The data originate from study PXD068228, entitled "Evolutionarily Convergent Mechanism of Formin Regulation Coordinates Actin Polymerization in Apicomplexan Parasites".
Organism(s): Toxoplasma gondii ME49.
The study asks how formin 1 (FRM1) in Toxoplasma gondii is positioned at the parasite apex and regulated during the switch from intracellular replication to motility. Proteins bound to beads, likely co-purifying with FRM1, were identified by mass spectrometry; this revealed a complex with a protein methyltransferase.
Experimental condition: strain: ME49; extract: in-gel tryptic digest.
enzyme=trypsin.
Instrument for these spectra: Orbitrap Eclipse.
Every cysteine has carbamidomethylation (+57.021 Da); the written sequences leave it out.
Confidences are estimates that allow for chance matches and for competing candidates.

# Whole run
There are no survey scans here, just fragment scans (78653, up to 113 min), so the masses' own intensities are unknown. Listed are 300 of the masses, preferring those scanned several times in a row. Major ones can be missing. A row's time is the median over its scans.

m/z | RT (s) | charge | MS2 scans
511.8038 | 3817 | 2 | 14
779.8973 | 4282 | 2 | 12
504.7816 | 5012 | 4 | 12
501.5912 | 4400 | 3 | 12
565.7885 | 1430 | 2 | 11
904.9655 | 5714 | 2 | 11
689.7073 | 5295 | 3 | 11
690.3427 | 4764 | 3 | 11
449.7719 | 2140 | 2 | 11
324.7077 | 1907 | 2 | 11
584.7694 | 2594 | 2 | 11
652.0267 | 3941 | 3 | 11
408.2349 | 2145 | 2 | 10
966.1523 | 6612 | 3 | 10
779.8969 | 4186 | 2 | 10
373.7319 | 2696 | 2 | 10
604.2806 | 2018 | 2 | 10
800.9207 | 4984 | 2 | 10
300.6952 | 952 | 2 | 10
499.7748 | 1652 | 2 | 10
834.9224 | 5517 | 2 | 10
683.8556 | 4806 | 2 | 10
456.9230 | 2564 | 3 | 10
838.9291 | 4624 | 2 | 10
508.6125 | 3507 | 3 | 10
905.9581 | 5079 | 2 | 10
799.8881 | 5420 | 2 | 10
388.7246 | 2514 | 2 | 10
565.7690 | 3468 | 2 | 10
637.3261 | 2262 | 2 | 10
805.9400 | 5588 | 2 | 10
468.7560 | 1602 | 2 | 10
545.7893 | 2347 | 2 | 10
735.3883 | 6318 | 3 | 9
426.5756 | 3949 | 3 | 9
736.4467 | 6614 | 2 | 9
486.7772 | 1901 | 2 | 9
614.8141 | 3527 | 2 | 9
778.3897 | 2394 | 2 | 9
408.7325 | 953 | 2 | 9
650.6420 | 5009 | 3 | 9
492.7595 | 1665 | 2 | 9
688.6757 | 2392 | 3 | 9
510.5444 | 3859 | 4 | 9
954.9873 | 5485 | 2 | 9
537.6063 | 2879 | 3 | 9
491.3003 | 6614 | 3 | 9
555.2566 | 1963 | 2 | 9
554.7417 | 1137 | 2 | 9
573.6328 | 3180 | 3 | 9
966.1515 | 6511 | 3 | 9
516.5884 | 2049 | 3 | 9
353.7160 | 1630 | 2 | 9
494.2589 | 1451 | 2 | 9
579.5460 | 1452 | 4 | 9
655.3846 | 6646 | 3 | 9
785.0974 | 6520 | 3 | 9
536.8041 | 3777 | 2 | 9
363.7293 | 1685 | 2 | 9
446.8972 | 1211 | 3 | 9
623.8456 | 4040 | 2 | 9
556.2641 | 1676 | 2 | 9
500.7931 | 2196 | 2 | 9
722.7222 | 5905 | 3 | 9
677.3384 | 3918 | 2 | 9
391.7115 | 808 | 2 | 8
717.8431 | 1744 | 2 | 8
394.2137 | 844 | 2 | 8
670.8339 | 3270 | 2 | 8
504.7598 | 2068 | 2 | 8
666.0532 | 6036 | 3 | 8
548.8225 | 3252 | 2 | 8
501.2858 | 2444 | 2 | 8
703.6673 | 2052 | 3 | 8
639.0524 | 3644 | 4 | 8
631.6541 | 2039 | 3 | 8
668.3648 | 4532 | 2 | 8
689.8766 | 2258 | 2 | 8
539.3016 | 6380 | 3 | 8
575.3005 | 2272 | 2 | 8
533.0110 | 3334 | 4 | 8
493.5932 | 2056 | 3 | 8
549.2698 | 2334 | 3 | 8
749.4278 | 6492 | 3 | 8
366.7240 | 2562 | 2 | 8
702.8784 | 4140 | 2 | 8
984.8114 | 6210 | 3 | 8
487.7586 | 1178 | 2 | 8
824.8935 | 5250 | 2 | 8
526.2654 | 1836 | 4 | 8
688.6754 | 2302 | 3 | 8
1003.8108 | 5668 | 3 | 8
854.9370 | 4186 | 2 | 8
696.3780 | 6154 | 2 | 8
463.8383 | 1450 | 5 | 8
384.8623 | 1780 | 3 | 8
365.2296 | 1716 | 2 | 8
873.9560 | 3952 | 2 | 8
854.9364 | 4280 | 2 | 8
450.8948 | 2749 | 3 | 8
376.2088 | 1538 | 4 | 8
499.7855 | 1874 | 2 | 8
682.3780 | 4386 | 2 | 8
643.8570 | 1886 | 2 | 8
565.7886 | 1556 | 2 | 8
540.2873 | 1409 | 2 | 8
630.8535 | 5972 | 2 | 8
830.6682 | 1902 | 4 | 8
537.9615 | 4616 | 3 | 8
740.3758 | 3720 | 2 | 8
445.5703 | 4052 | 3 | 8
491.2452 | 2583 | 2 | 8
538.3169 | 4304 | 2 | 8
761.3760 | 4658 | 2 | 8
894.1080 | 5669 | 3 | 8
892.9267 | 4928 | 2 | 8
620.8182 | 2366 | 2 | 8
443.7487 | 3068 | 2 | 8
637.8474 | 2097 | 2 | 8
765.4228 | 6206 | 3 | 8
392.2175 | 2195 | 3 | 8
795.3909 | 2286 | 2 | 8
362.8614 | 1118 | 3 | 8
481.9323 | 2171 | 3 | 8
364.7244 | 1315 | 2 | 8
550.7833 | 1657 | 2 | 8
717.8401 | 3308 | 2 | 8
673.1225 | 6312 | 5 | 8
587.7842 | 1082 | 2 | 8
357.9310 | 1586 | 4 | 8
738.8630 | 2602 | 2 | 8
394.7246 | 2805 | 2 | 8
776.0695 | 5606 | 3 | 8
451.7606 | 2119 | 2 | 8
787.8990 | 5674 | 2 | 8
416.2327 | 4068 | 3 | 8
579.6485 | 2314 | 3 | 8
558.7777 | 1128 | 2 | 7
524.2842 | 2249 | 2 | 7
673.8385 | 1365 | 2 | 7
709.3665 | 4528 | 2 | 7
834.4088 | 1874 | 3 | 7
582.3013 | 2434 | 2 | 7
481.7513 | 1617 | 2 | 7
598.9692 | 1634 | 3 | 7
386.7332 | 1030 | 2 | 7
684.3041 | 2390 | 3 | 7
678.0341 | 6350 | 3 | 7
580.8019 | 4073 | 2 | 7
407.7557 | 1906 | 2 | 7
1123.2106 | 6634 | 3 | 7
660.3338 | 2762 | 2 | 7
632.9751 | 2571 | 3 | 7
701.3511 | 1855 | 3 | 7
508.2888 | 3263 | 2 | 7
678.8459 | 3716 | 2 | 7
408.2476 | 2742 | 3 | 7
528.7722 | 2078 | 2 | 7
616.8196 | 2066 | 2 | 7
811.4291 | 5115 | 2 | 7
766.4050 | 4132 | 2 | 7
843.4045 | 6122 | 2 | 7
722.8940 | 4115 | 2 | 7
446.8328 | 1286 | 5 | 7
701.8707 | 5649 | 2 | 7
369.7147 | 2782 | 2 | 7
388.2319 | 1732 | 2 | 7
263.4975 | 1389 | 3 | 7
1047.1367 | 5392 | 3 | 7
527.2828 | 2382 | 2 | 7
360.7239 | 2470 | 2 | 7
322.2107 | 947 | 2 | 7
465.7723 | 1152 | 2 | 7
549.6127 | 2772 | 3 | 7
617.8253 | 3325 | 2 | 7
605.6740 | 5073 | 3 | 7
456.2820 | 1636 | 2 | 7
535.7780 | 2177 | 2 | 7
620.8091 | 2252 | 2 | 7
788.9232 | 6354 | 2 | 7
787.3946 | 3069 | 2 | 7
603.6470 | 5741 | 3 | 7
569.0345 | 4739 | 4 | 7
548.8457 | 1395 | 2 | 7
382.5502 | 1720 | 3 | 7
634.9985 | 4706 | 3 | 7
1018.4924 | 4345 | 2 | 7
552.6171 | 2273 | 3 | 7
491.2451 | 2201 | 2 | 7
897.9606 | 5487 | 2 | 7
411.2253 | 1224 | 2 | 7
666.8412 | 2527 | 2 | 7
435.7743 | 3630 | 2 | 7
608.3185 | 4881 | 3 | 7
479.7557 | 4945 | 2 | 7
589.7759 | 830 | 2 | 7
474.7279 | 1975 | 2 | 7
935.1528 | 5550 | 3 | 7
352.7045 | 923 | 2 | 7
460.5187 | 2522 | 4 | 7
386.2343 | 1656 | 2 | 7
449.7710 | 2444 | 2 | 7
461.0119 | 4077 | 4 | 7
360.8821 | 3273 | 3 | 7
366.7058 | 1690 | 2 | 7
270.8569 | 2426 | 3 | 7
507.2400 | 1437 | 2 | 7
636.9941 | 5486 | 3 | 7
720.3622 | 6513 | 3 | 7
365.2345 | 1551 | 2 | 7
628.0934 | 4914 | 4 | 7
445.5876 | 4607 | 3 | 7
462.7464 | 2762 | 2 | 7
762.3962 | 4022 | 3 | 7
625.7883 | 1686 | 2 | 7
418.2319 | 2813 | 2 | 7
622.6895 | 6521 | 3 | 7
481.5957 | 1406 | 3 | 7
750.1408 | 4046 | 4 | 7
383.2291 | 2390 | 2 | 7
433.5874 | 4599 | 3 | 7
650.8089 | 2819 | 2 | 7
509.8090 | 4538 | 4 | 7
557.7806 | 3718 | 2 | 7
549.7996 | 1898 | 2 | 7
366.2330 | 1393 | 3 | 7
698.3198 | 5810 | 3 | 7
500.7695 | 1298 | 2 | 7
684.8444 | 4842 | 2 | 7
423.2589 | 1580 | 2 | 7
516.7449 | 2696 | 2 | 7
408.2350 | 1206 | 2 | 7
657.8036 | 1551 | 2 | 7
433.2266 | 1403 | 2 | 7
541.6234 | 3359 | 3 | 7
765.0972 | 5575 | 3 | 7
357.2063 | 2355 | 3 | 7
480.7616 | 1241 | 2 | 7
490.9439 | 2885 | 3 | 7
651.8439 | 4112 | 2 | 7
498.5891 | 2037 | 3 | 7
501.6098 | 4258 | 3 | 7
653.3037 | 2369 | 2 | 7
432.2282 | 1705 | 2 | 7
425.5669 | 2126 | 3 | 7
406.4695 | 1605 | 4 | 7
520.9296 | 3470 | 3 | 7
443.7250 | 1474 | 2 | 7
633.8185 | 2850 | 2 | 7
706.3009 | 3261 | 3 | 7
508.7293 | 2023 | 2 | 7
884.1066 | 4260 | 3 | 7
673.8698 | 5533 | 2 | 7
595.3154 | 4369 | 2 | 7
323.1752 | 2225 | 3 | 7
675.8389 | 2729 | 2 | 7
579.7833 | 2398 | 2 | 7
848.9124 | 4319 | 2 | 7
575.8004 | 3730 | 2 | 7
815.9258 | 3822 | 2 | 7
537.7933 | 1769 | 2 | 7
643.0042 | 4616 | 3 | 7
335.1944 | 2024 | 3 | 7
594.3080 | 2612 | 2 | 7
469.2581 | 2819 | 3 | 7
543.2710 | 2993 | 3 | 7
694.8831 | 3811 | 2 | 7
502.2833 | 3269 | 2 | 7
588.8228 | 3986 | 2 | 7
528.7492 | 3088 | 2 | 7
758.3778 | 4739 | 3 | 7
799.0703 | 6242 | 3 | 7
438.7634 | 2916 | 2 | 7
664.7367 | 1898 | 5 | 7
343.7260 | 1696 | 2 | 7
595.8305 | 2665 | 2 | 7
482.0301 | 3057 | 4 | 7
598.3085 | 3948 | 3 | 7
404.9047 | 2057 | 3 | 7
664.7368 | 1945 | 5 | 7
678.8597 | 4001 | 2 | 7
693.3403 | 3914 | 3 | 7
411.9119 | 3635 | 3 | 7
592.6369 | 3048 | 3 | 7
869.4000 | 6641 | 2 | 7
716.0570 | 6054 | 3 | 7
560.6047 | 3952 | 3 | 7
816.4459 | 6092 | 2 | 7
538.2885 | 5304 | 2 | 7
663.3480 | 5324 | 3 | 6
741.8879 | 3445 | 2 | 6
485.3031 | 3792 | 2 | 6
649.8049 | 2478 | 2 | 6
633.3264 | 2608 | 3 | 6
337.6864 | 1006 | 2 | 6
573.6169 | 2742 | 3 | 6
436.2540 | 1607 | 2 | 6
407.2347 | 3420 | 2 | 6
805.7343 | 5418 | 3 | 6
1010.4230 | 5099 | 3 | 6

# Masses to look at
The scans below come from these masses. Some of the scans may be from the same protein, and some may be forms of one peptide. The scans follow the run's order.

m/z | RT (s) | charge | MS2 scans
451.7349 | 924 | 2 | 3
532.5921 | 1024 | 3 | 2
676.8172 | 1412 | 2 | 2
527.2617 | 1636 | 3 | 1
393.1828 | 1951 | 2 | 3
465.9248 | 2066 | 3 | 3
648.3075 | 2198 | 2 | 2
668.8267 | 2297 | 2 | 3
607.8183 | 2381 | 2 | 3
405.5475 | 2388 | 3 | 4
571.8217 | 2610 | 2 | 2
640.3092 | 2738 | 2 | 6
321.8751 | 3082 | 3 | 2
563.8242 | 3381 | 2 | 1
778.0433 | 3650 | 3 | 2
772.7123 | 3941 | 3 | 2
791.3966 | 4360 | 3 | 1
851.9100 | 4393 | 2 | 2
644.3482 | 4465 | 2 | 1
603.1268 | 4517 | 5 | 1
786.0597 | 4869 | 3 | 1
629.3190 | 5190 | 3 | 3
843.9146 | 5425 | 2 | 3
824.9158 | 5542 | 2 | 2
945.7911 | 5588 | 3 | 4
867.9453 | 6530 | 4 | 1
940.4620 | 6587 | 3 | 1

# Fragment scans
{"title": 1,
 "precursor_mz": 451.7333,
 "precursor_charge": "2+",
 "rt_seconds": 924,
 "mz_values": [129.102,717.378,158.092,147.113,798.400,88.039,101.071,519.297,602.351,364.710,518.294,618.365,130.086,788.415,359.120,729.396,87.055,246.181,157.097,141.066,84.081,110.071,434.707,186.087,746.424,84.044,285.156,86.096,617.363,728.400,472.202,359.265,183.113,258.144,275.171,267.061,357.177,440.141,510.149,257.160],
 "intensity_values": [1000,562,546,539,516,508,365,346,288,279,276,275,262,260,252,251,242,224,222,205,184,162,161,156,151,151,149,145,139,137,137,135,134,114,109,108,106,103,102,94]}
Top candidate: NADNELVK [almost certain, 99%]
Fragment ions: 84.04 immonium E-H2O, 84.08 immonium K-NH3, 86.10 immonium L/I, 87.06 a1, 88.04 immonium D, 129.10 y1-H2O, 130.09 y1-NH3, 147.11 y1, 158.09 a2, 186.09 b2, 246.18 y2, 357.18 internal-NEL, 359.12 internal-DNE, 359.27 y3, 472.20 internal-DNEL, 602.35 y5, 717.38 y6, 788.42 y7

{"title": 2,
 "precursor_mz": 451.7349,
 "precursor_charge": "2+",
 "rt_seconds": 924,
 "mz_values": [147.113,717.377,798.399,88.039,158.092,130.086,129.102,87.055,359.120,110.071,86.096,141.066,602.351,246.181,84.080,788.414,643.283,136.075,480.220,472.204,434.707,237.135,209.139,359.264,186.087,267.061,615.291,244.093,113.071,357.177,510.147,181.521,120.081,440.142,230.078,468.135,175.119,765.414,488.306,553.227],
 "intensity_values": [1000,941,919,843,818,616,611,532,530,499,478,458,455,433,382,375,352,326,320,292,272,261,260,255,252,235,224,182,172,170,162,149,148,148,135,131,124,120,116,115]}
Same precursor as scan 1 and at about the same time. Recurring here: that scan's b2, y1, y2, y3, y5, y6 and y7.
Top candidate: NADNELVK [almost certain, 99%]
Fragment ions: 84.08 immonium K-NH3, 86.10 immonium L/I, 87.06 a1, 88.04 immonium D, 129.10 y1-H2O, 130.09 y1-NH3, 147.11 y1, 158.09 a2, 186.09 b2, 230.08 internal-DN, 244.09 internal-NE, 246.18 y2, 357.18 internal-NEL, 359.12 internal-DNE, 359.26 y3, 472.20 internal-DNEL, 488.31 y4, 602.35 y5, 717.38 y6, 788.41 y7

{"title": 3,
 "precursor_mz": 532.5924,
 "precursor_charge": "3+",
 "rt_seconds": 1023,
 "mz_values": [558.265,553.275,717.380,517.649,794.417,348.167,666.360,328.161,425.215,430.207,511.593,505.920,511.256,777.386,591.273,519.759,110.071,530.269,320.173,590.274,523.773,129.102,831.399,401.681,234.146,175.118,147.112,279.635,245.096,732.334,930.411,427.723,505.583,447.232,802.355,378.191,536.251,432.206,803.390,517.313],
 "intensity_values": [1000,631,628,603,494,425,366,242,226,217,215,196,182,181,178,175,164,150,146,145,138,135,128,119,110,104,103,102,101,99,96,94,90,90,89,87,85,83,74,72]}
Top candidate: SRGEQPM[Oxidation]QLQYSR [almost certain, 99%]
Fragment ions: 175.12 y1, 245.10 internal-PM[Oxidation], 279.64 b5 2+, 328.16 b6 2+, 401.68 b7 2+, 425.22 y3, 430.21 b4, 519.76 y8 2+, 530.27 a5, 536.25 y4-NH3, 553.28 y4, 558.27 b5, 666.36 y5, 777.39 y6-NH3, 794.42 y6, 802.36 b7, 930.41 b8

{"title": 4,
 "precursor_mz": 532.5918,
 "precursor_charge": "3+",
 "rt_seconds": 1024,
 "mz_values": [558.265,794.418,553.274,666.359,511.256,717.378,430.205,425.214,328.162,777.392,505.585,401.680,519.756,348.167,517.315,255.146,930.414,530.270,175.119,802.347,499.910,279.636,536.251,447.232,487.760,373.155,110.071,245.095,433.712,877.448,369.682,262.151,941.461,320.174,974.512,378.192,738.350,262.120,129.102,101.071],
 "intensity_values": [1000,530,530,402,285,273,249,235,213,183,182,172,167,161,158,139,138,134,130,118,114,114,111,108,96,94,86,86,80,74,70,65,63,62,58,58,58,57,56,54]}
Same precursor as scan 3 and at about the same time. Recurring here: scan 3's b7 2+, b8, y1, y3, y4, y5, y6 and y8 2+.
Top candidate: SRGEQPM[Oxidation]QLQYSR [almost certain, 99%]
Fragment ions: 101.07 immonium Q, 175.12 y1, 245.10 internal-PM[Oxidation], 262.15 y2, 279.64 b5 2+, 328.16 b6 2+, 373.16 internal-QPM[Oxidation], 401.68 b7 2+, 425.21 y3, 430.21 b4, 487.76 y8-CH4SO 2+, 511.26 prec-CH4SO 3+, 519.76 y8 2+, 530.27 a5, 536.25 y4-NH3, 553.27 y4, 558.27 b5, 666.36 y5, 738.35 b7-CH4SO, 777.39 y6-NH3, 794.42 y6, 802.35 b7, 930.41 b8, 941.46 y7, 974.51 y8-CH4SO

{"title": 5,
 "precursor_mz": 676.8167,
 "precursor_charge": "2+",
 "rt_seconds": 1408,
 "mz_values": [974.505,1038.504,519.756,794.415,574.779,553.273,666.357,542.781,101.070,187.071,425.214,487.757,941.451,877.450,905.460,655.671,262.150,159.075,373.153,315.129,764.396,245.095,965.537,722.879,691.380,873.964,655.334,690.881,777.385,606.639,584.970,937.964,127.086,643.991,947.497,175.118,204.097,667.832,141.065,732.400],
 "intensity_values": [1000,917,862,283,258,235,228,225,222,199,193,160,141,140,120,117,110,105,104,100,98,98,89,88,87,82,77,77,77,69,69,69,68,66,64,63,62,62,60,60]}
Relative to scan 4, the neutral mass is about 243.13 Da lighter. Shared peaks include scan 4's y1, y2, y3, y4, y5, y6, y7 and y8 2+. Shifted by that mass: that scan's b4 to 187.07 (b2 here), b5 to 315.13 (b3 here).
Top candidate: GEQPM[Oxidation]QLQYSR [almost certain, 99%]
Fragment ions: 101.07 immonium Q, 159.08 a2, 175.12 y1, 187.07 b2, 245.10 internal-PM[Oxidation], 262.15 y2, 315.13 b3, 373.15 internal-QPM[Oxidation], 425.21 y3, 487.76 y8-CH4SO 2+, 519.76 y8 2+, 553.27 y4, 574.78 y9-H2O 2+, 666.36 y5, 777.39 y6-NH3, 794.42 y6, 877.45 y7-CH4SO, 941.45 y7, 974.51 y8-CH4SO, 1038.50 y8

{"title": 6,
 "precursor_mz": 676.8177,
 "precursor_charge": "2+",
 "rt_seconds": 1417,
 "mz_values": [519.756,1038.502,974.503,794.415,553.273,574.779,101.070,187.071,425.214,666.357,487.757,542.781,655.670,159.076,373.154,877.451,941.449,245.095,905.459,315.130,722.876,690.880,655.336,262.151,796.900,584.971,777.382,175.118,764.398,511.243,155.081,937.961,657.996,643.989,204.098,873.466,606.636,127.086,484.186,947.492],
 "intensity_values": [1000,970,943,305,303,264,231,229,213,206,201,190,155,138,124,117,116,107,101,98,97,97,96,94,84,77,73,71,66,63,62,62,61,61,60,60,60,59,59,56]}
Same precursor as scan 5 and at about the same time. Shared peaks include scan 5's y2, y3, y4, y5, y6, y7, y8 and y8 2+.
Top candidate: GEQPM[Oxidation]QLQYSR [almost certain, 99%]
Fragment ions: 101.07 immonium Q, 159.08 a2, 175.12 y1, 187.07 b2, 245.10 internal-PM[Oxidation], 262.15 y2, 315.13 b3, 373.15 internal-QPM[Oxidation], 425.21 y3, 487.76 y8-CH4SO 2+, 511.24 y8-NH3 2+, 519.76 y8 2+, 553.27 y4, 574.78 y9-H2O 2+, 666.36 y5, 777.38 y6-NH3, 794.42 y6, 877.45 y7-CH4SO, 941.45 y7, 974.50 y8-CH4SO, 1038.50 y8

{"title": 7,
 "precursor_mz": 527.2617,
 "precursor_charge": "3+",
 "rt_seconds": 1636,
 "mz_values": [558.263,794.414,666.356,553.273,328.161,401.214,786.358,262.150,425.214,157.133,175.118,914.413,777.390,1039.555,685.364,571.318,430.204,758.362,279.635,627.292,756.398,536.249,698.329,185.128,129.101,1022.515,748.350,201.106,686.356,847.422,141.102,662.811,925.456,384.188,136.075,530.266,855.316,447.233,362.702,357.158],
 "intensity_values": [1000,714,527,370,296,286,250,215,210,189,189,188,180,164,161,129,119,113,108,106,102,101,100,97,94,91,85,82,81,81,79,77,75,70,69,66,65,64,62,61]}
Compared with scan 4, this peptide measures about 15.99 Da lighter. The peaks in common include scan 4's b5 2+, b6 2+, y1, y2, y3, y4, y5 and y6. Shifted by that mass: scan 4's b7 to 786.36, b8 to 914.41, y7 to 925.46.
Top candidate: SRGEQPMQLQYSR [almost certain, 99%]
Fragment ions: 136.08 immonium Y, 175.12 y1, 262.15 y2, 279.64 b5 2+, 328.16 b6 2+, 357.16 internal-QPM, 425.21 y3, 430.20 b4, 530.27 a5, 536.25 y4-NH3, 553.27 y4, 558.26 b5, 666.36 y5, 758.36 a7, 777.39 y6-NH3, 786.36 b7, 794.41 y6, 914.41 b8, 925.46 y7, 1022.52 y8
Probably co-isolated: APDQKPSVANGLPER (3+), giving 401.21 y3, 571.32 y5, 685.36 y6, 756.40 y7, 1039.56 y10

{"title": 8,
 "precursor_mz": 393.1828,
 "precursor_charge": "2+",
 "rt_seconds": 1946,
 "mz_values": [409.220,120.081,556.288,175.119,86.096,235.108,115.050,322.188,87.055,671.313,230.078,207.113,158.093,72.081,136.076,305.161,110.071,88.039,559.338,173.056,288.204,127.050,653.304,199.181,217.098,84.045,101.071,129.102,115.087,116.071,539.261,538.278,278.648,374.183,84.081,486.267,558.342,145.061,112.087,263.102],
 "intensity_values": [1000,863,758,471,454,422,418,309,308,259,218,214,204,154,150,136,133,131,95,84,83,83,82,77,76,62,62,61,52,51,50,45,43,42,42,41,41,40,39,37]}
Top candidate: GGDFSFR [almost certain, 99%]
Fragment ions: 87.06 a2, 88.04 immonium D, 112.09 immonium R-NH3, 115.05 b2, 120.08 immonium F, 145.06 internal-GD-CO, 158.09 y1-NH3, 173.06 internal-GD, 175.12 y1, 207.11 internal-FS-CO, 217.10 internal-FS-H2O, 230.08 b3, 235.11 internal-FS, 263.10 internal-DF, 278.65 y4 2+, 305.16 y2-NH3, 322.19 y2, 409.22 y3, 538.28 y4-H2O, 539.26 y4-NH3, 556.29 y4, 653.30 y5-H2O, 671.31 y5

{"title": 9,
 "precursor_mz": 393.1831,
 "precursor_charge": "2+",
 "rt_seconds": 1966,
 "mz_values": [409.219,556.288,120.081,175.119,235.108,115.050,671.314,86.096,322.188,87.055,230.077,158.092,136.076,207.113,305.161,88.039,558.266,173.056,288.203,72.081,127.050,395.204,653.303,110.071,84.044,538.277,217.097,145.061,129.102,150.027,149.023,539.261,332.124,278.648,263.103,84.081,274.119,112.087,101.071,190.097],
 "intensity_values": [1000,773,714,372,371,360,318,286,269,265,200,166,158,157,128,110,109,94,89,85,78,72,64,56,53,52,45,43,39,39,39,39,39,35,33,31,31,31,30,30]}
Same precursor as scan 8 and at about the same time. The peaks in common include that scan's b2, b3, y1, y2, y3, y4, y4 2+ and y5.
Top candidate: GGDFSFR [almost certain, 99%]
Fragment ions: 87.06 a2, 88.04 immonium D, 112.09 immonium R-NH3, 115.05 b2, 120.08 immonium F, 145.06 internal-GD-CO, 158.09 y1-NH3, 173.06 internal-GD, 175.12 y1, 207.11 internal-FS-CO, 217.10 internal-FS-H2O, 230.08 b3, 235.11 internal-FS, 263.10 internal-DF, 278.65 y4 2+, 305.16 y2-NH3, 322.19 y2, 409.22 y3, 538.28 y4-H2O, 539.26 y4-NH3, 556.29 y4, 653.30 y5-H2O, 671.31 y5

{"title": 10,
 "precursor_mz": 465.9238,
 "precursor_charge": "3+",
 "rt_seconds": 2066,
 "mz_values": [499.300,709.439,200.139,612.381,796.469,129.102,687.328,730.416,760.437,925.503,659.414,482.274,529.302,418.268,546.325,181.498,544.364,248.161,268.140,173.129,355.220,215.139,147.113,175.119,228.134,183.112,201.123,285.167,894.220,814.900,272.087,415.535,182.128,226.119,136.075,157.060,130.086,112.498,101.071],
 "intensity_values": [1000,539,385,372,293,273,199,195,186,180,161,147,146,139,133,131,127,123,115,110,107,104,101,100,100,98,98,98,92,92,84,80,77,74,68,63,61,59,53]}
Top candidate: NLDKESPLQRPV [almost certain, 99%]
Fragment ions: 101.07 immonium Q, 200.14 a2, 215.14 y2, 228.13 b2, 285.17 internal-QR, 355.22 y6 2+, 482.27 y4-NH3, 499.30 y4, 612.38 y5, 687.33 b6, 709.44 y6, 796.47 y7, 925.50 y8

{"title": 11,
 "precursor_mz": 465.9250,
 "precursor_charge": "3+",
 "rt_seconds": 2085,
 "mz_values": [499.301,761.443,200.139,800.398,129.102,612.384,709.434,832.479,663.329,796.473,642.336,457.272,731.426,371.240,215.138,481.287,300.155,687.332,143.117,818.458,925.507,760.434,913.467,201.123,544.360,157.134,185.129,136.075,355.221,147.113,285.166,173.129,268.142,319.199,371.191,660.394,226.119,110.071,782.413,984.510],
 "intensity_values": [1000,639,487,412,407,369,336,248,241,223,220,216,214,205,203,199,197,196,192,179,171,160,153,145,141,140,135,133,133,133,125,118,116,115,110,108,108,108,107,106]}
The same precursor as scan 10 and at about the same time. Recurring here: that scan's b6, y2, y4, y5, y6, y6 2+, y7 and y8.
Top candidate: NLDKESPLQRPV [almost certain, 99%]
Fragment ions: 200.14 a2, 215.14 y2, 355.22 y6 2+, 371.24 y3, 481.29 y4-H2O, 499.30 y4, 612.38 y5, 687.33 b6, 709.43 y6, 796.47 y7, 925.51 y8

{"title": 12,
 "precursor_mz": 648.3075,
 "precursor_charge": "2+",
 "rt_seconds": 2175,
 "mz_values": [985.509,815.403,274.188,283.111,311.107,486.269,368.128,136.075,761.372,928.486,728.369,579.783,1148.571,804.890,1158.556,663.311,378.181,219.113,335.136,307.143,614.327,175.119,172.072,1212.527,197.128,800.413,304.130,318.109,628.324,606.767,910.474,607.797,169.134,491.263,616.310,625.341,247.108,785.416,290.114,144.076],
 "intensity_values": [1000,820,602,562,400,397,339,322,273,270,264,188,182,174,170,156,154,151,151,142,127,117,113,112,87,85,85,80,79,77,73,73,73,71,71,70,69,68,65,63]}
Top candidate: M[Oxidation]YGLSNQPDVR [almost certain, 99%]
Fragment ions: 136.08 immonium Y, 175.12 y1, 247.11 b2-CH4SO, 274.19 y2, 283.11 a2, 304.13 b3-CH4SO, 311.11 b2, 368.13 b3, 486.27 y4, 614.33 y5, 616.31 prec-CH4SO 2+, 728.37 y6, 815.40 y7, 910.47 y8-H2O, 928.49 y8, 985.51 y9, 1148.57 y10
Probably co-isolated: NGYSPVIDCHTAHIACK (3+), giving 172.07 b2, 307.14 y2, 335.14 b3, 378.18 y3, 491.26 y4, 628.32 y5, 800.41 y7, 1212.53 y10

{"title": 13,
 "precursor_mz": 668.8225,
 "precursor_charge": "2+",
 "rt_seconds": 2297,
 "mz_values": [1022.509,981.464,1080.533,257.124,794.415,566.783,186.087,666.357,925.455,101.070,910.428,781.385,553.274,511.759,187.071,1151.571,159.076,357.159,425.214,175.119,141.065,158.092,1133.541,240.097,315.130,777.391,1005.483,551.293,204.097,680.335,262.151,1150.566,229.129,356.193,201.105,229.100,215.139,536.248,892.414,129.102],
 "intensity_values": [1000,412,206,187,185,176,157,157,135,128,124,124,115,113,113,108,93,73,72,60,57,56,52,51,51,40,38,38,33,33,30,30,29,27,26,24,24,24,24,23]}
Against scan 5, the neutral mass is about 15.99 Da lighter. The peaks in common include scan 5's b2, b3, y1, y2, y3, y4, y5 and y6. Moved by the same mass, divided by the ion's charge: scan 5's y7 to 925.46, y8 to 1022.51, y8 2+ to 511.76.
Top candidate: GEQPMQLQYSR [almost certain, 99%]
Fragment ions: 101.07 immonium Q, 158.09 y1-NH3, 159.08 a2, 175.12 y1, 187.07 b2, 201.11 internal-PM-CO, 229.10 internal-PM, 262.15 y2, 315.13 b3, 357.16 internal-QPM, 425.21 y3, 511.76 y8 2+, 536.25 y4-NH3, 553.27 y4, 566.78 y9-H2O 2+, 666.36 y5, 777.39 y6-NH3, 794.42 y6, 925.46 y7, 1005.48 y8-NH3, 1022.51 y8, 1133.54 y9-NH3, 1150.57 y9
Probably co-isolated: NAAVAETETFAGR (2+), giving 186.09 b2, 257.12 b3, 356.19 b4, 551.29 y5, 680.34 y6, 781.39 y7, 910.43 y8, 981.46 y9, 1080.53 y10, 1151.57 y11

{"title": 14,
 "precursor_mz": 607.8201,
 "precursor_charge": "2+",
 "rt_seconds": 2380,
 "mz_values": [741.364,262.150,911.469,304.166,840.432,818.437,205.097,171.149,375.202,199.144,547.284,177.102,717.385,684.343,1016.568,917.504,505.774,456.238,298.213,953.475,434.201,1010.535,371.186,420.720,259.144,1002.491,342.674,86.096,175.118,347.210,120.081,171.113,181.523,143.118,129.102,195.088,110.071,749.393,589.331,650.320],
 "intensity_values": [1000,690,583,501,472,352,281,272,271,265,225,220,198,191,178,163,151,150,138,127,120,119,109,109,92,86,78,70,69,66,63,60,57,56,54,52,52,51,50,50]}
Top candidate: GFVAVGHLGDSR [almost certain, 99%]
Fragment ions: 86.10 immonium L/I, 110.07 immonium H, 120.08 immonium F, 143.12 internal-VA-CO, 171.11 internal-VA, 175.12 y1, 177.10 a2, 195.09 internal-GH, 205.10 b2, 262.15 y2, 304.17 b3, 342.67 y6 2+, 347.21 a4, 371.19 y7 2+, 375.20 b4, 420.72 y8 2+, 434.20 y4, 456.24 y9 2+, 505.77 y10 2+, 547.28 y5, 684.34 y6, 741.36 y7, 840.43 y8, 911.47 y9, 953.48 b10, 1010.54 y10

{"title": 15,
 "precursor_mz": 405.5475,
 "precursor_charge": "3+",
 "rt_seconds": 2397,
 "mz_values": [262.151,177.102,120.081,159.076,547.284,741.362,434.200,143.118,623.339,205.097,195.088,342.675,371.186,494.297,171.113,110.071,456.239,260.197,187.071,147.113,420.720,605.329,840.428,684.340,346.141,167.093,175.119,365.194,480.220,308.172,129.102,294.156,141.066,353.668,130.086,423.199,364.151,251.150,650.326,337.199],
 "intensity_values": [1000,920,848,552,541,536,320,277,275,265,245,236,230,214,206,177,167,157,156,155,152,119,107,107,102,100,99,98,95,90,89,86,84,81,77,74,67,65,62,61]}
The same neutral mass as scan 14, in a different charge state and at about the same time. Recurring here: scan 14's y5, y6, y6 2+, y7, y7 2+, y8, y8 2+ and y9 2+.
Top candidate: GFVAVGHLGDSR [almost certain, 99%]
Fragment ions: 110.07 immonium H, 120.08 immonium F, 143.12 internal-VA-CO, 167.09 internal-GH-CO, 171.11 internal-VA, 175.12 y1, 177.10 a2, 195.09 internal-GH, 205.10 b2, 251.15 internal-HL, 262.15 y2, 294.16 internal-VGH, 308.17 internal-GHL, 342.68 y6 2+, 365.19 internal-AVGH, 371.19 y7 2+, 420.72 y8 2+, 423.20 internal-HLGD, 434.20 y4, 456.24 y9 2+, 547.28 y5, 684.34 y6, 741.36 y7, 840.43 y8

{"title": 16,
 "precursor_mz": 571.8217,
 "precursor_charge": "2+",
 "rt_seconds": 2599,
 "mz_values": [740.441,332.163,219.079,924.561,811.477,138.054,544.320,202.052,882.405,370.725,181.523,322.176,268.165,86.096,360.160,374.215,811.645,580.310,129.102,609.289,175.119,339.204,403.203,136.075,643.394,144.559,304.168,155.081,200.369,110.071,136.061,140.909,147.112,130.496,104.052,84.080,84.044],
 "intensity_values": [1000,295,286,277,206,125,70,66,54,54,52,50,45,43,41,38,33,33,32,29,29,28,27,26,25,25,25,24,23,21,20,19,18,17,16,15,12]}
Top candidate: AM[Oxidation]LAPVAVAAGR [almost certain, 99%]
Fragment ions: 86.10 immonium L/I, 104.05 immonium M, 155.08 b2-CH4SO, 175.12 y1, 219.08 b2, 268.17 b3-CH4SO, 304.17 a3, 332.16 b3, 339.20 b4-CH4SO, 370.73 y8 2+, 374.22 y4, 403.20 b4, 544.32 y6, 643.39 y7, 740.44 y8, 811.48 y9, 924.56 y10

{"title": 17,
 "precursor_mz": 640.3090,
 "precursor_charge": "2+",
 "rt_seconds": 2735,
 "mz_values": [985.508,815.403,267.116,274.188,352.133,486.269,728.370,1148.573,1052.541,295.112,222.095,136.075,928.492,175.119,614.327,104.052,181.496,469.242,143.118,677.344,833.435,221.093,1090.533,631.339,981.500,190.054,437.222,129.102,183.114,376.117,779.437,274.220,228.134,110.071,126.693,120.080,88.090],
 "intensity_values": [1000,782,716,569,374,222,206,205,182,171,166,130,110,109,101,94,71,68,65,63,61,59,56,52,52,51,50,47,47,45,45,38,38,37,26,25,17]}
Against scan 12, this peptide measures about 16.00 Da lighter. Shared peaks include scan 12's y2, y4, y5, y6, y7, y8, y9 and y10. Shifted by that mass: scan 12's b2 to 295.11, b3 to 352.13.
Top candidate: MYGLSNQPDVR [almost certain, 99%]
Fragment ions: 104.05 immonium M, 136.08 immonium Y, 175.12 y1, 221.09 internal-YG, 267.12 a2, 274.19 y2, 295.11 b2, 352.13 b3, 469.24 y4-NH3, 486.27 y4, 614.33 y5, 728.37 y6, 815.40 y7, 928.49 y8, 985.51 y9, 1148.57 y10

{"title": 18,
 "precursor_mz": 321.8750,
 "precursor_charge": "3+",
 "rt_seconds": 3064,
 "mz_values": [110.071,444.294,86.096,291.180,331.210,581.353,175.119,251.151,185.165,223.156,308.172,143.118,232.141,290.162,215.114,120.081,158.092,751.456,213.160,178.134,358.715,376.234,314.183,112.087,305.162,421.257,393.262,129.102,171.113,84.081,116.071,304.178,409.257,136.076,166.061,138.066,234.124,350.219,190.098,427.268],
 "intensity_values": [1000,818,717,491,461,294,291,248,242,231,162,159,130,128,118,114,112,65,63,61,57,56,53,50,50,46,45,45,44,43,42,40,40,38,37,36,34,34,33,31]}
Top candidate: VLGLHLVGR [almost certain, 99%]
Fragment ions: 86.10 immonium L/I, 110.07 immonium H, 112.09 immonium R-NH3, 143.12 internal-LG-CO, 158.09 y1-NH3, 171.11 internal-LG, 175.12 y1, 185.17 a2, 213.16 b2, 215.11 y2-NH3, 223.16 internal-LH-CO, 232.14 y2, 251.15 internal-LH, 291.18 y5 2+, 308.17 internal-GLH, 314.18 y3-NH3, 331.21 y3, 350.22 internal-HLV, 376.23 y7 2+, 421.26 internal-LGLH, 427.27 y4-NH3, 444.29 y4, 581.35 y5, 751.46 y7

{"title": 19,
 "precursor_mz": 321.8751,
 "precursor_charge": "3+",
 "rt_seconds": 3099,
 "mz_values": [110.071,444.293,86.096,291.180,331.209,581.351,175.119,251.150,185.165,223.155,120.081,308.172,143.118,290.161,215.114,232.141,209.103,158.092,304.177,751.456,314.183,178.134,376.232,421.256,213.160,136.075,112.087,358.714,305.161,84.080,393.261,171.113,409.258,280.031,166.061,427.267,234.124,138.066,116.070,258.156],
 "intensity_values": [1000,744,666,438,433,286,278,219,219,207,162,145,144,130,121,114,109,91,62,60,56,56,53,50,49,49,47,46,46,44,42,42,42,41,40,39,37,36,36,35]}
Same precursor as scan 18. Shared peaks include that scan's y1, y2, y3, y4, y5, y5 2+, y7 and y7 2+.
Top candidate: VLGLHLVGR [almost certain, 99%]
Fragment ions: 86.10 immonium L/I, 110.07 immonium H, 112.09 immonium R-NH3, 143.12 internal-LG-CO, 158.09 y1-NH3, 171.11 internal-LG, 175.12 y1, 185.17 a2, 213.16 b2, 215.11 y2-NH3, 223.16 internal-LH-CO, 232.14 y2, 251.15 internal-LH, 291.18 y5 2+, 308.17 internal-GLH, 314.18 y3-NH3, 331.21 y3, 376.23 y7 2+, 421.26 internal-LGLH, 427.27 y4-NH3, 444.29 y4, 581.35 y5, 751.46 y7

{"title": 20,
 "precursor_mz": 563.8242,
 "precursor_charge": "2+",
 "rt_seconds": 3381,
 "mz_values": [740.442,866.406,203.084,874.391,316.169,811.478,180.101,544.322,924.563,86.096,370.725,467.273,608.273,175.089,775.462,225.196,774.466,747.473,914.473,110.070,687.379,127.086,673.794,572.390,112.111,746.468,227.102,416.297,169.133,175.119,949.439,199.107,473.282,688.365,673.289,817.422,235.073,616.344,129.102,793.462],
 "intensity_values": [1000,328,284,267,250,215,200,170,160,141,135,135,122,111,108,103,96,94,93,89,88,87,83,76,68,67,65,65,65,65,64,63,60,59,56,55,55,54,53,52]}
Against scan 16, the neutral mass is about 15.99 Da lighter. The peaks in common include that scan's y1, y6, y8, y8 2+, y9 and y10. Shifted by that mass: that scan's b2 to 203.08, b3 to 316.17.
Top candidate: AMLAPVAVAAGR [almost certain, 99%]
Fragment ions: 86.10 immonium L/I, 175.09 a2, 175.12 y1, 203.08 b2, 316.17 b3, 370.73 y8 2+, 473.28 y5, 544.32 y6, 740.44 y8, 811.48 y9, 924.56 y10
Probably co-isolated: RPNVPPLPEASGLPSR (3+), giving 467.27 b4, 616.34 y6, 687.38 y7, 774.47 b7

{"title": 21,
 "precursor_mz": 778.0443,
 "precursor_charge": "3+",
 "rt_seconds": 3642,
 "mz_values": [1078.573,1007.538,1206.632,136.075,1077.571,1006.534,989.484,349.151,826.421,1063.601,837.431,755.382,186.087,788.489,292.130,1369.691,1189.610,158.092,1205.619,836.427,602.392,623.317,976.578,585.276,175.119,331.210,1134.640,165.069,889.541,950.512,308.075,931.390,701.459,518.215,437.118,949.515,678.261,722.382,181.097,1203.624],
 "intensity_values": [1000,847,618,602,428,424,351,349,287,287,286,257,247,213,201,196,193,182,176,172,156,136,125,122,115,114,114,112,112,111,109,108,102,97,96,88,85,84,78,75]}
Top candidate: M[Oxidation]CEQLNKDYASSTSVTAVLAK [almost certain, 99%]
Fragment ions: 136.08 immonium Y, 308.08 b2, 437.12 b3, 518.22 b8 2+, 602.39 y6, 678.26 b5, 701.46 y7, 788.49 y8, 889.54 y9, 976.58 y10, 1063.60 y11, 1134.64 y12
Probably co-isolated: NAYQAGLNVYEGVR (2+), giving 175.12 y1, 186.09 b2, 331.21 y3, 349.15 b3, 623.32 y5, 722.38 y6, 836.43 y7, 949.52 y8, 1006.53 y9, 1077.57 y10

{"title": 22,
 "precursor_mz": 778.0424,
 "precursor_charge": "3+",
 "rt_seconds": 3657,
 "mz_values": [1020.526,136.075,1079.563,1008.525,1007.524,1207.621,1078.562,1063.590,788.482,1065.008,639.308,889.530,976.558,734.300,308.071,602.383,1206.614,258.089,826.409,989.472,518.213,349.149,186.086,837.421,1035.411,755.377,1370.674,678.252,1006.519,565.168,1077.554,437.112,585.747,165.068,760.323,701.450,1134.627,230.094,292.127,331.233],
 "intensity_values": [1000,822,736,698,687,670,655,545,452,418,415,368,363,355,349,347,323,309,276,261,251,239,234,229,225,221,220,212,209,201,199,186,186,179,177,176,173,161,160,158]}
Same precursor as scan 21 and at about the same time. Shared peaks include scan 21's b8 2+, y6, y7, y8, y9, y10, y11 and y12.
Top candidate: M[Oxidation]CEQLNKDYASSTSVTAVLAK [almost certain, 99%]
Fragment ions: 136.08 immonium Y, 308.07 b2, 331.23 y3, 437.11 b3, 518.21 b8 2+, 565.17 b4, 602.38 y6, 678.25 b5, 701.45 y7, 788.48 y8, 889.53 y9, 976.56 y10, 1035.41 b8, 1063.59 y11, 1134.63 y12

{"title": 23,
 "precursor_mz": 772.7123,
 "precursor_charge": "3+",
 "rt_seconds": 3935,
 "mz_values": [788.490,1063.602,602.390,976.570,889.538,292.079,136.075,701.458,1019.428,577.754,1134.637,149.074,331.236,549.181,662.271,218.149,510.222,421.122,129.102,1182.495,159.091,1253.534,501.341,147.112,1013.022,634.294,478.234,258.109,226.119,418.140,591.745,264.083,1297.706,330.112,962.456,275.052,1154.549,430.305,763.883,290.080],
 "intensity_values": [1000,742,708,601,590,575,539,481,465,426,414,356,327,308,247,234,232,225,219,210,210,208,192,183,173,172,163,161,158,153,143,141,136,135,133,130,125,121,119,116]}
Against scan 22, the neutral mass is about 15.99 Da lighter. Recurring here: scan 22's y3, y6, y7, y8, y9, y10, y11 and y12. Moved by the same mass: that scan's b2 to 292.08, b3 to 421.12, b4 to 549.18, b5 to 662.27, b8 to 1019.43.
Top candidate: MCEQLNKDYASSTSVTAVLAK [almost certain, 99%]
Fragment ions: 129.10 y1-H2O, 136.08 immonium Y, 147.11 y1, 218.15 y2, 258.11 internal-EQ, 264.08 a2, 290.08 internal-CE, 292.08 b2, 331.24 y3, 418.14 internal-CEQ, 421.12 b3, 430.31 y4, 478.23 internal-KDYA, 501.34 y5, 510.22 b8 2+, 549.18 b4, 591.75 b9 2+, 602.39 y6, 662.27 b5, 701.46 y7, 788.49 y8, 889.54 y9, 976.57 y10, 1013.02 y19 2+, 1019.43 b8, 1063.60 y11, 1134.64 y12, 1182.50 b9, 1253.53 b10, 1297.71 y13

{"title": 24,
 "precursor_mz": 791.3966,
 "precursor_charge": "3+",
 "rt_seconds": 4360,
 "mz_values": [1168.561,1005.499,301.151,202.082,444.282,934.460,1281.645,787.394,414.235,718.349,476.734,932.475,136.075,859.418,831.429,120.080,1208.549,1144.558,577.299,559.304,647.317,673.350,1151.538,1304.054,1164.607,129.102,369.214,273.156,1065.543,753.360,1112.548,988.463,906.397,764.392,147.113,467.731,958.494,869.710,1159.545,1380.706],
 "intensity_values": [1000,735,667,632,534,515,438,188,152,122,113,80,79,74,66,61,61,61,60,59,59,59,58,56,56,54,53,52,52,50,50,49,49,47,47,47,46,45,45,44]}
Top candidate: QEGRNPAQALVEM[Oxidation]TLAEQQSR [highly likely, 90%]
Fragment ions: 467.73 b9-H2O 2+, 476.73 b9 2+, 647.32 y5, 718.35 y6, 753.36 b7, 831.43 y7, 932.48 y8, 934.46 b9-H2O, 1065.54 b10, 1144.56 y10-CH4SO, 1164.61 b11, 1208.55 y10

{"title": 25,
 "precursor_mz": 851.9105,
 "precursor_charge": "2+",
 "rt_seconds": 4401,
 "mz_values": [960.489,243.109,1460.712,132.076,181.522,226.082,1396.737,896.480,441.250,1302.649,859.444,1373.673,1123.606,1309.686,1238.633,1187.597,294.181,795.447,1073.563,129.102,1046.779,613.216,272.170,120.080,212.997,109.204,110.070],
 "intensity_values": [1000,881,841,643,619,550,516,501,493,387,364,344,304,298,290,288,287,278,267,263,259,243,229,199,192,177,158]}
Top candidate: NQSADNITAM[Oxidation]TVFFK [almost certain, 99%]
Fragment ions: 120.08 immonium F, 129.10 y1-H2O, 226.08 b2-NH3, 243.11 b2, 294.18 y2, 441.25 y3, 613.22 b6-NH3, 859.44 y7, 960.49 y8, 1073.56 y9, 1187.60 y10, 1302.65 y11, 1309.69 y12-CH4SO, 1373.67 y12, 1460.71 y13

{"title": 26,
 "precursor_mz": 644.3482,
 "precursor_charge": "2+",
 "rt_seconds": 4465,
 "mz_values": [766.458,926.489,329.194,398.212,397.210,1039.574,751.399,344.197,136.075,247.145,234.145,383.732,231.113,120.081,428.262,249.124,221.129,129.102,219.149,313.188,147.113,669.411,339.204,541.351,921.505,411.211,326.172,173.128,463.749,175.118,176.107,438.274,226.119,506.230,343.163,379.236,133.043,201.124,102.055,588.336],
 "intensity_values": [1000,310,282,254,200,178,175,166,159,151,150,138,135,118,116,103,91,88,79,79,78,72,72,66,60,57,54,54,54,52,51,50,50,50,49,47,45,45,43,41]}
Top candidate: FTLCPQLVPGR [almost certain, 99%]
Fragment ions: 120.08 immonium F, 133.04 immonium C(cam), 175.12 y1, 221.13 a2, 226.12 internal-PQ, 231.11 b2-H2O, 249.12 b2, 329.19 y3, 339.20 internal-PQL, 344.20 b3-H2O, 383.73 y7 2+, 428.26 y4, 438.27 internal-PQLV, 463.75 y8 2+, 541.35 y5, 669.41 y6, 766.46 y7, 926.49 y8, 1039.57 y9

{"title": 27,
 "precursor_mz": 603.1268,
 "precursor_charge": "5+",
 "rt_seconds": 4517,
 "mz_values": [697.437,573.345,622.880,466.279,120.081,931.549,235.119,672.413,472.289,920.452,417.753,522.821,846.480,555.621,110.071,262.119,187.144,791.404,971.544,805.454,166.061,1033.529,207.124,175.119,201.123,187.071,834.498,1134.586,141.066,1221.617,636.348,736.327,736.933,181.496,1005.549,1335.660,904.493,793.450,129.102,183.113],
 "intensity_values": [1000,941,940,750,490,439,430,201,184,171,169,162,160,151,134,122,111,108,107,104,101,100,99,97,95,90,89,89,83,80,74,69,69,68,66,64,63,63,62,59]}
Top candidate: ADFNSTLAIHPTAAEEVVTLPHPKPVTR [highly likely, 90%]
Fragment ions: 110.07 immonium H, 120.08 immonium F, 175.12 y1, 183.11 internal-VT-H2O, 187.07 b2, 201.12 internal-VT, 207.12 internal-HP-CO, 235.12 internal-HP, 262.12 internal-FN, 417.75 y7 2+, 466.28 y8 2+, 472.29 y4, 522.82 y9 2+, 573.35 y10 2+, 622.88 y11 2+, 672.41 y12 2+, 697.44 y6, 736.93 y13 2+, 834.50 y7, 931.55 y8, 971.54 y18 2+

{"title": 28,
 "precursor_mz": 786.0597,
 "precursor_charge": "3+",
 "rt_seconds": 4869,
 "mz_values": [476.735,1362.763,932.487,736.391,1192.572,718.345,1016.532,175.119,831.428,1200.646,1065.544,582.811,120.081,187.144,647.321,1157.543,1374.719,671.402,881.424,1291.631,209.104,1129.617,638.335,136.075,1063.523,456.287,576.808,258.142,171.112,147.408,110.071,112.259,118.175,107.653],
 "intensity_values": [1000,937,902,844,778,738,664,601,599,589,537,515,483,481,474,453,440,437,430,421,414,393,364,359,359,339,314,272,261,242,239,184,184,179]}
Against scan 24, the neutral mass is about 16.01 Da lighter. Recurring here: that scan's b9 2+, b10, y5, y6, y7 and y8.
Top candidate: QEGRNPAQALVEMTLAEQQSR [almost certain, 99%]
Fragment ions: 175.12 y1, 476.74 b9 2+, 582.81 b11 2+, 638.34 b12-H2O 2+, 647.32 y5, 718.35 y6, 831.43 y7, 881.42 b8, 932.49 y8, 1063.52 y9, 1065.54 b10, 1192.57 y10, 1291.63 y11

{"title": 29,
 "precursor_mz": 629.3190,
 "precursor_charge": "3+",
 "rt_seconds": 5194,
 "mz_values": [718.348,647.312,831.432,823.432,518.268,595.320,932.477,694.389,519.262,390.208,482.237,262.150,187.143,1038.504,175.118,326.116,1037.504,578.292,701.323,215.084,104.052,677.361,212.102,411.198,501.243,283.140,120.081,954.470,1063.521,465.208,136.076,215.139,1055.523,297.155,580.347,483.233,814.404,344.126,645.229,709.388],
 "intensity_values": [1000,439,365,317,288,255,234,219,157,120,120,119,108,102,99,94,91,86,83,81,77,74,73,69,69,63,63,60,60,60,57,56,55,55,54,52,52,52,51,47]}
Relative to scan 28, this peptide measures about 470.22 Da lighter. Recurring here: scan 28's y1, y5, y6, y7, y8 and y9. Shifted by that mass: that scan's b8 to 411.20 (b4 here), b10 to 595.32 (b6 here).
Top candidate: NPAQALVEMTLAEQQSR [almost certain, 99%]
Fragment ions: 104.05 immonium M, 175.12 y1, 187.14 internal-TL-CO, 212.10 b2, 215.14 internal-TL, 262.15 y2, 283.14 b3, 297.16 internal-PAQ, 390.21 y3, 411.20 b4, 465.21 b5-NH3, 482.24 b5, 501.24 y4-NH3, 518.27 y4, 578.29 b6-NH3, 580.35 internal-PAQALV, 595.32 b6, 647.31 y5, 677.36 b7-NH3, 694.39 b7, 701.32 y6-NH3, 718.35 y6, 814.40 y7-NH3, 823.43 b8, 831.43 y7, 932.48 y8, 954.47 b9, 1037.50 b10-H2O, 1038.50 b10-H2O isotope, 1055.52 b10, 1063.52 y9

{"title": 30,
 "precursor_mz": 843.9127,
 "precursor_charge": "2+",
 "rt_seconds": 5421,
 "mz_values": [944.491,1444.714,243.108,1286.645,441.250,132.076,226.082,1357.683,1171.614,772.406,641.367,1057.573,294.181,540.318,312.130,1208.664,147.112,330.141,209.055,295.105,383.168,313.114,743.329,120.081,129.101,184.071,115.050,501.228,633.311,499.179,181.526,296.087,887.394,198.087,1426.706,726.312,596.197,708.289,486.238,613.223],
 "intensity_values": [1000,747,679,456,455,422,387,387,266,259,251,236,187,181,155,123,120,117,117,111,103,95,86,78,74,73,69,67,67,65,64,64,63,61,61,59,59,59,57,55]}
Compared with scan 25, this peptide measures about 16.00 Da lighter. Shared peaks include scan 25's b2, y2 and y3. Moved by the same mass: that scan's y8 to 944.49, y9 to 1057.57, y10 to 1171.61, y11 to 1286.65, y12 to 1357.68.
Top candidate: NQSADNITAMTVFFK [almost certain, 99%]
Fragment ions: 120.08 immonium F, 129.10 y1-H2O, 147.11 y1, 226.08 b2-NH3, 243.11 b2, 294.18 y2, 312.13 b3-H2O, 313.11 b3-NH3, 330.14 b3, 383.17 b4-H2O, 441.25 y3, 499.18 b5-NH3, 540.32 y4, 613.22 b6-NH3, 641.37 y5, 726.31 b7-NH3, 743.33 b7, 772.41 y6, 944.49 y8, 1057.57 y9, 1171.61 y10, 1286.65 y11, 1357.68 y12, 1426.71 y13-H2O, 1444.71 y13

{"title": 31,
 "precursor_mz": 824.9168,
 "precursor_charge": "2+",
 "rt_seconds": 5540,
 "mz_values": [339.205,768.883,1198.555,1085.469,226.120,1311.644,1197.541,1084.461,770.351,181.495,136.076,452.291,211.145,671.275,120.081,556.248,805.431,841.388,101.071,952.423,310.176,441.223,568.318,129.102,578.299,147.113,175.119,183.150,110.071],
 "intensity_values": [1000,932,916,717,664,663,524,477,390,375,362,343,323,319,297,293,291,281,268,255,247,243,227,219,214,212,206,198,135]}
Top candidate: LPQLLDQAVDDMYK [almost certain, 99%]
Fragment ions: 101.07 immonium Q, 129.10 y1-H2O, 136.08 immonium Y, 147.11 y1, 183.15 a2, 211.15 b2, 226.12 internal-PQ, 310.18 y2, 339.21 b3, 441.22 y3, 452.29 b4, 556.25 y4, 671.28 y5, 770.35 y6, 841.39 y7, 952.42 y8-NH3, 1084.46 y9, 1197.54 y10

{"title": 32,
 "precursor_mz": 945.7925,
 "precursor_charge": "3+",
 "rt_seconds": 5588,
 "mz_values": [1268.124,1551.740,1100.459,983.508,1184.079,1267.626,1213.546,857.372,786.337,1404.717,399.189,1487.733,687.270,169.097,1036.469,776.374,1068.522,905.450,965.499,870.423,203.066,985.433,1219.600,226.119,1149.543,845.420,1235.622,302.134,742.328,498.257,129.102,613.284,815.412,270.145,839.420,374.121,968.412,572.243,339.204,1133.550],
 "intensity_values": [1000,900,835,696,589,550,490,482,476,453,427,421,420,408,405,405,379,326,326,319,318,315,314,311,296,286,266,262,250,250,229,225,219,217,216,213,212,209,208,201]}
Top candidate: SDVPATEVDEKLPQLLDQAVDDM[Oxidation]YK [almost certain, 99%]
Fragment ions: 129.10 y1-H2O, 169.10 internal-PA, 203.07 b2, 226.12 internal-PQ, 270.15 internal-PAT, 302.13 b3, 339.20 internal-LPQ, 399.19 b4, 498.26 internal-PATEV, 572.24 y4, 613.28 internal-PATEVD, 687.27 y5, 776.37 y13 2+, 786.34 y6, 845.42 y22 3+, 857.37 y7, 968.41 y8-NH3, 985.43 y8, 1068.52 y18 2+, 1100.46 y9, 1149.54 y10-CH4SO, 1213.55 y10, 1235.62 y22-CH4SO 2+, 1267.63 y22 2+, 1268.12 y22 2+ isotope, 1487.73 y13-CH4SO, 1551.74 y13

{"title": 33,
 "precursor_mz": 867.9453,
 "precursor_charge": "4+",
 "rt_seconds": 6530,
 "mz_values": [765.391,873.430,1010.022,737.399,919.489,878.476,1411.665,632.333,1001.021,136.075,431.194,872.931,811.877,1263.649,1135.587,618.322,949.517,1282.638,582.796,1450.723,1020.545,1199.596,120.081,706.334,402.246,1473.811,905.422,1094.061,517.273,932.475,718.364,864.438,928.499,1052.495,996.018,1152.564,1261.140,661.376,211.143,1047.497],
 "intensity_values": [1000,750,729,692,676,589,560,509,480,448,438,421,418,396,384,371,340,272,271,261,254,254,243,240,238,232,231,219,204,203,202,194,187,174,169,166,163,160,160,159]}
Top candidate: RTM[Oxidation]DVPPTIHVPLPPTSYPAFDAAIFTDIGGR [highly likely, 90%]
Fragment ions: 120.08 immonium F, 136.08 immonium Y, 211.14 internal-PL, 402.25 y4, 431.19 internal-PAFD, 517.27 y5, 582.80 b10 2+, 618.32 y6, 632.33 b11 2+, 737.40 b13 2+, 765.39 y7, 864.44 b24 3+, 878.48 y8, 919.49 b17-H2O 2+, 928.50 b17 2+, 932.48 y9-NH3, 949.52 y9, 1001.02 b18-H2O 2+, 1010.02 b18 2+, 1020.55 y10, 1094.06 b20 2+, 1135.59 y11, 1263.65 b11, 1282.64 y12, 1450.72 y14, 1473.81 b13

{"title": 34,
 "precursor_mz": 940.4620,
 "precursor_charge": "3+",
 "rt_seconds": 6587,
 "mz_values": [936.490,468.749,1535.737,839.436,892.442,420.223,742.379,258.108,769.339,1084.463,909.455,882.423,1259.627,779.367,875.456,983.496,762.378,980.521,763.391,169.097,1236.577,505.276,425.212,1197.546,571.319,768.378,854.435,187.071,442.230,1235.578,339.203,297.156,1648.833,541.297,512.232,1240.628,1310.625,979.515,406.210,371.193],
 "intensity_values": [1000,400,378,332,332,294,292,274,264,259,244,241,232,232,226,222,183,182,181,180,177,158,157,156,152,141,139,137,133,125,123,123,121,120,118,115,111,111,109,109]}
Compared with scan 32, the neutral mass is about 15.99 Da lighter. Shifted by that mass, divided by the ion's charge: that scan's y9 to 1084.46, y10 to 1197.55, y13 to 1535.74, y13 2+ to 768.38, y22 2+ to 1259.63.
Top candidate: SDVPATEVDEKLPQLLDQAVDDMYK [highly likely, 90%]
Fragment ions: 768.38 y13 2+, 1084.46 y9, 1197.55 y10, 1259.63 y22 2+, 1310.63 y11, 1535.74 y13, 1648.83 y14

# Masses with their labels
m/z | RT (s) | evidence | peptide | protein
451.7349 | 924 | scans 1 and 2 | NADNELVK | Serine-threonine phosophatase 2C (PP2C) (A0A125YZ64)
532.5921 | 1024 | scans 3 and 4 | SRGEQPM[Oxidation]QLQYSR | Serine-threonine phosophatase 2C (PP2C) (A0A125YZ64)
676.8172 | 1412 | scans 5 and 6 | GEQPM[Oxidation]QLQYSR | Serine-threonine phosophatase 2C (PP2C) (A0A125YZ64)
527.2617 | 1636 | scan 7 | SRGEQPMQLQYSR | Serine-threonine phosophatase 2C (PP2C) (A0A125YZ64)
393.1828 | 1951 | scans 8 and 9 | GGDFSFR | Serine-threonine phosophatase 2C (PP2C) (A0A125YZ64)
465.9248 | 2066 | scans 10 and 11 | NLDKESPLQRPV | NADPH-glutathione reductase (S8G8P1)
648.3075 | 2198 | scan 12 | M[Oxidation]YGLSNQPDVR | Serine-threonine phosophatase 2C (PP2C) (A0A125YZ64)
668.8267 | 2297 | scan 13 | GEQPMQLQYSR | Serine-threonine phosophatase 2C (PP2C) (A0A125YZ64)
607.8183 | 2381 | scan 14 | GFVAVGHLGDSR | Serine-threonine phosophatase 2C (PP2C) (A0A125YZ64)
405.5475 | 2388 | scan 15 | GFVAVGHLGDSR | Serine-threonine phosophatase 2C (PP2C) (A0A125YZ64)
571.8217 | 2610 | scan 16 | AM[Oxidation]LAPVAVAAGR | NADPH-glutathione reductase (S8G8P1)
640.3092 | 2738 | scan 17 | MYGLSNQPDVR | Serine-threonine phosophatase 2C (PP2C) (A0A125YZ64)
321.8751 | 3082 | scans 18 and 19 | VLGLHLVGR | NADPH-glutathione reductase (S8G8P1)
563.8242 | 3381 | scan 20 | AMLAPVAVAAGR | NADPH-glutathione reductase (S8G8P1)
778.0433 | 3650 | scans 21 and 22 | M[Oxidation]CEQLNKDYASSTSVTAVLAK | Serine-threonine phosophatase 2C (PP2C) (A0A125YZ64)
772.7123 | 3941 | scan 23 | MCEQLNKDYASSTSVTAVLAK | Serine-threonine phosophatase 2C (PP2C) (A0A125YZ64)
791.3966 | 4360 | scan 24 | QEGRNPAQALVEM[Oxidation]TLAEQQSR | Serine-threonine phosophatase 2C (PP2C) (A0A125YZ64)
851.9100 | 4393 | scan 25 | NQSADNITAM[Oxidation]TVFFK | Serine-threonine phosophatase 2C (PP2C) (A0A125YZ64)
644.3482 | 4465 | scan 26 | FTLCPQLVPGR | Serine-threonine phosophatase 2C (PP2C) (A0A125YZ64)
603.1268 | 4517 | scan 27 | ADFNSTLAIHPTAAEEVVTLPHPKPVTR | NADPH-glutathione reductase (S8G8P1)
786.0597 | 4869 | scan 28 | QEGRNPAQALVEMTLAEQQSR | Serine-threonine phosophatase 2C (PP2C) (A0A125YZ64)
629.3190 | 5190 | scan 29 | NPAQALVEMTLAEQQSR | Serine-threonine phosophatase 2C (PP2C) (A0A125YZ64)
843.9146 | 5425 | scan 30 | NQSADNITAMTVFFK | Serine-threonine phosophatase 2C (PP2C) (A0A125YZ64)
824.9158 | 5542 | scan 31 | LPQLLDQAVDDMYK | Serine-threonine phosophatase 2C (PP2C) (A0A125YZ64)
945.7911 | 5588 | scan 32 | SDVPATEVDEKLPQLLDQAVDDM[Oxidation]YK | Serine-threonine phosophatase 2C (PP2C) (A0A125YZ64)
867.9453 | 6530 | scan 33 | RTM[Oxidation]DVPPTIHVPLPPTSYPAFDAAIFTDIGGR | Serine-threonine phosophatase 2C (PP2C) (A0A125YZ64)
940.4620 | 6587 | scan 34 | SDVPATEVDEKLPQLLDQAVDDMYK | Serine-threonine phosophatase 2C (PP2C) (A0A125YZ64)

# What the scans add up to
- Scans 1, 2, 3, 4, 5, 6, 7, 8, 9, 12, 13, 14, 15, 17, 21, 22, 23, 24, 25, 26, 28, 29, 30, 31, 32, 33 and 34: 14 peptides of Serine-threonine phosophatase 2C (PP2C) (TGME49_231850, A0A125YZ64). These scans cover residues 9-40, 47-57, 101-166, 218-224, 226-238, 247-257 and 293-328 of its 331 residues.
- Scans 10, 11, 16, 18, 19, 20 and 27: 4 peptides of NADPH-glutathione reductase (TGME49_219130, S8G8P1). These scans cover residues 465-476, 564-572, 592-619 and 628-639 of its 639 residues.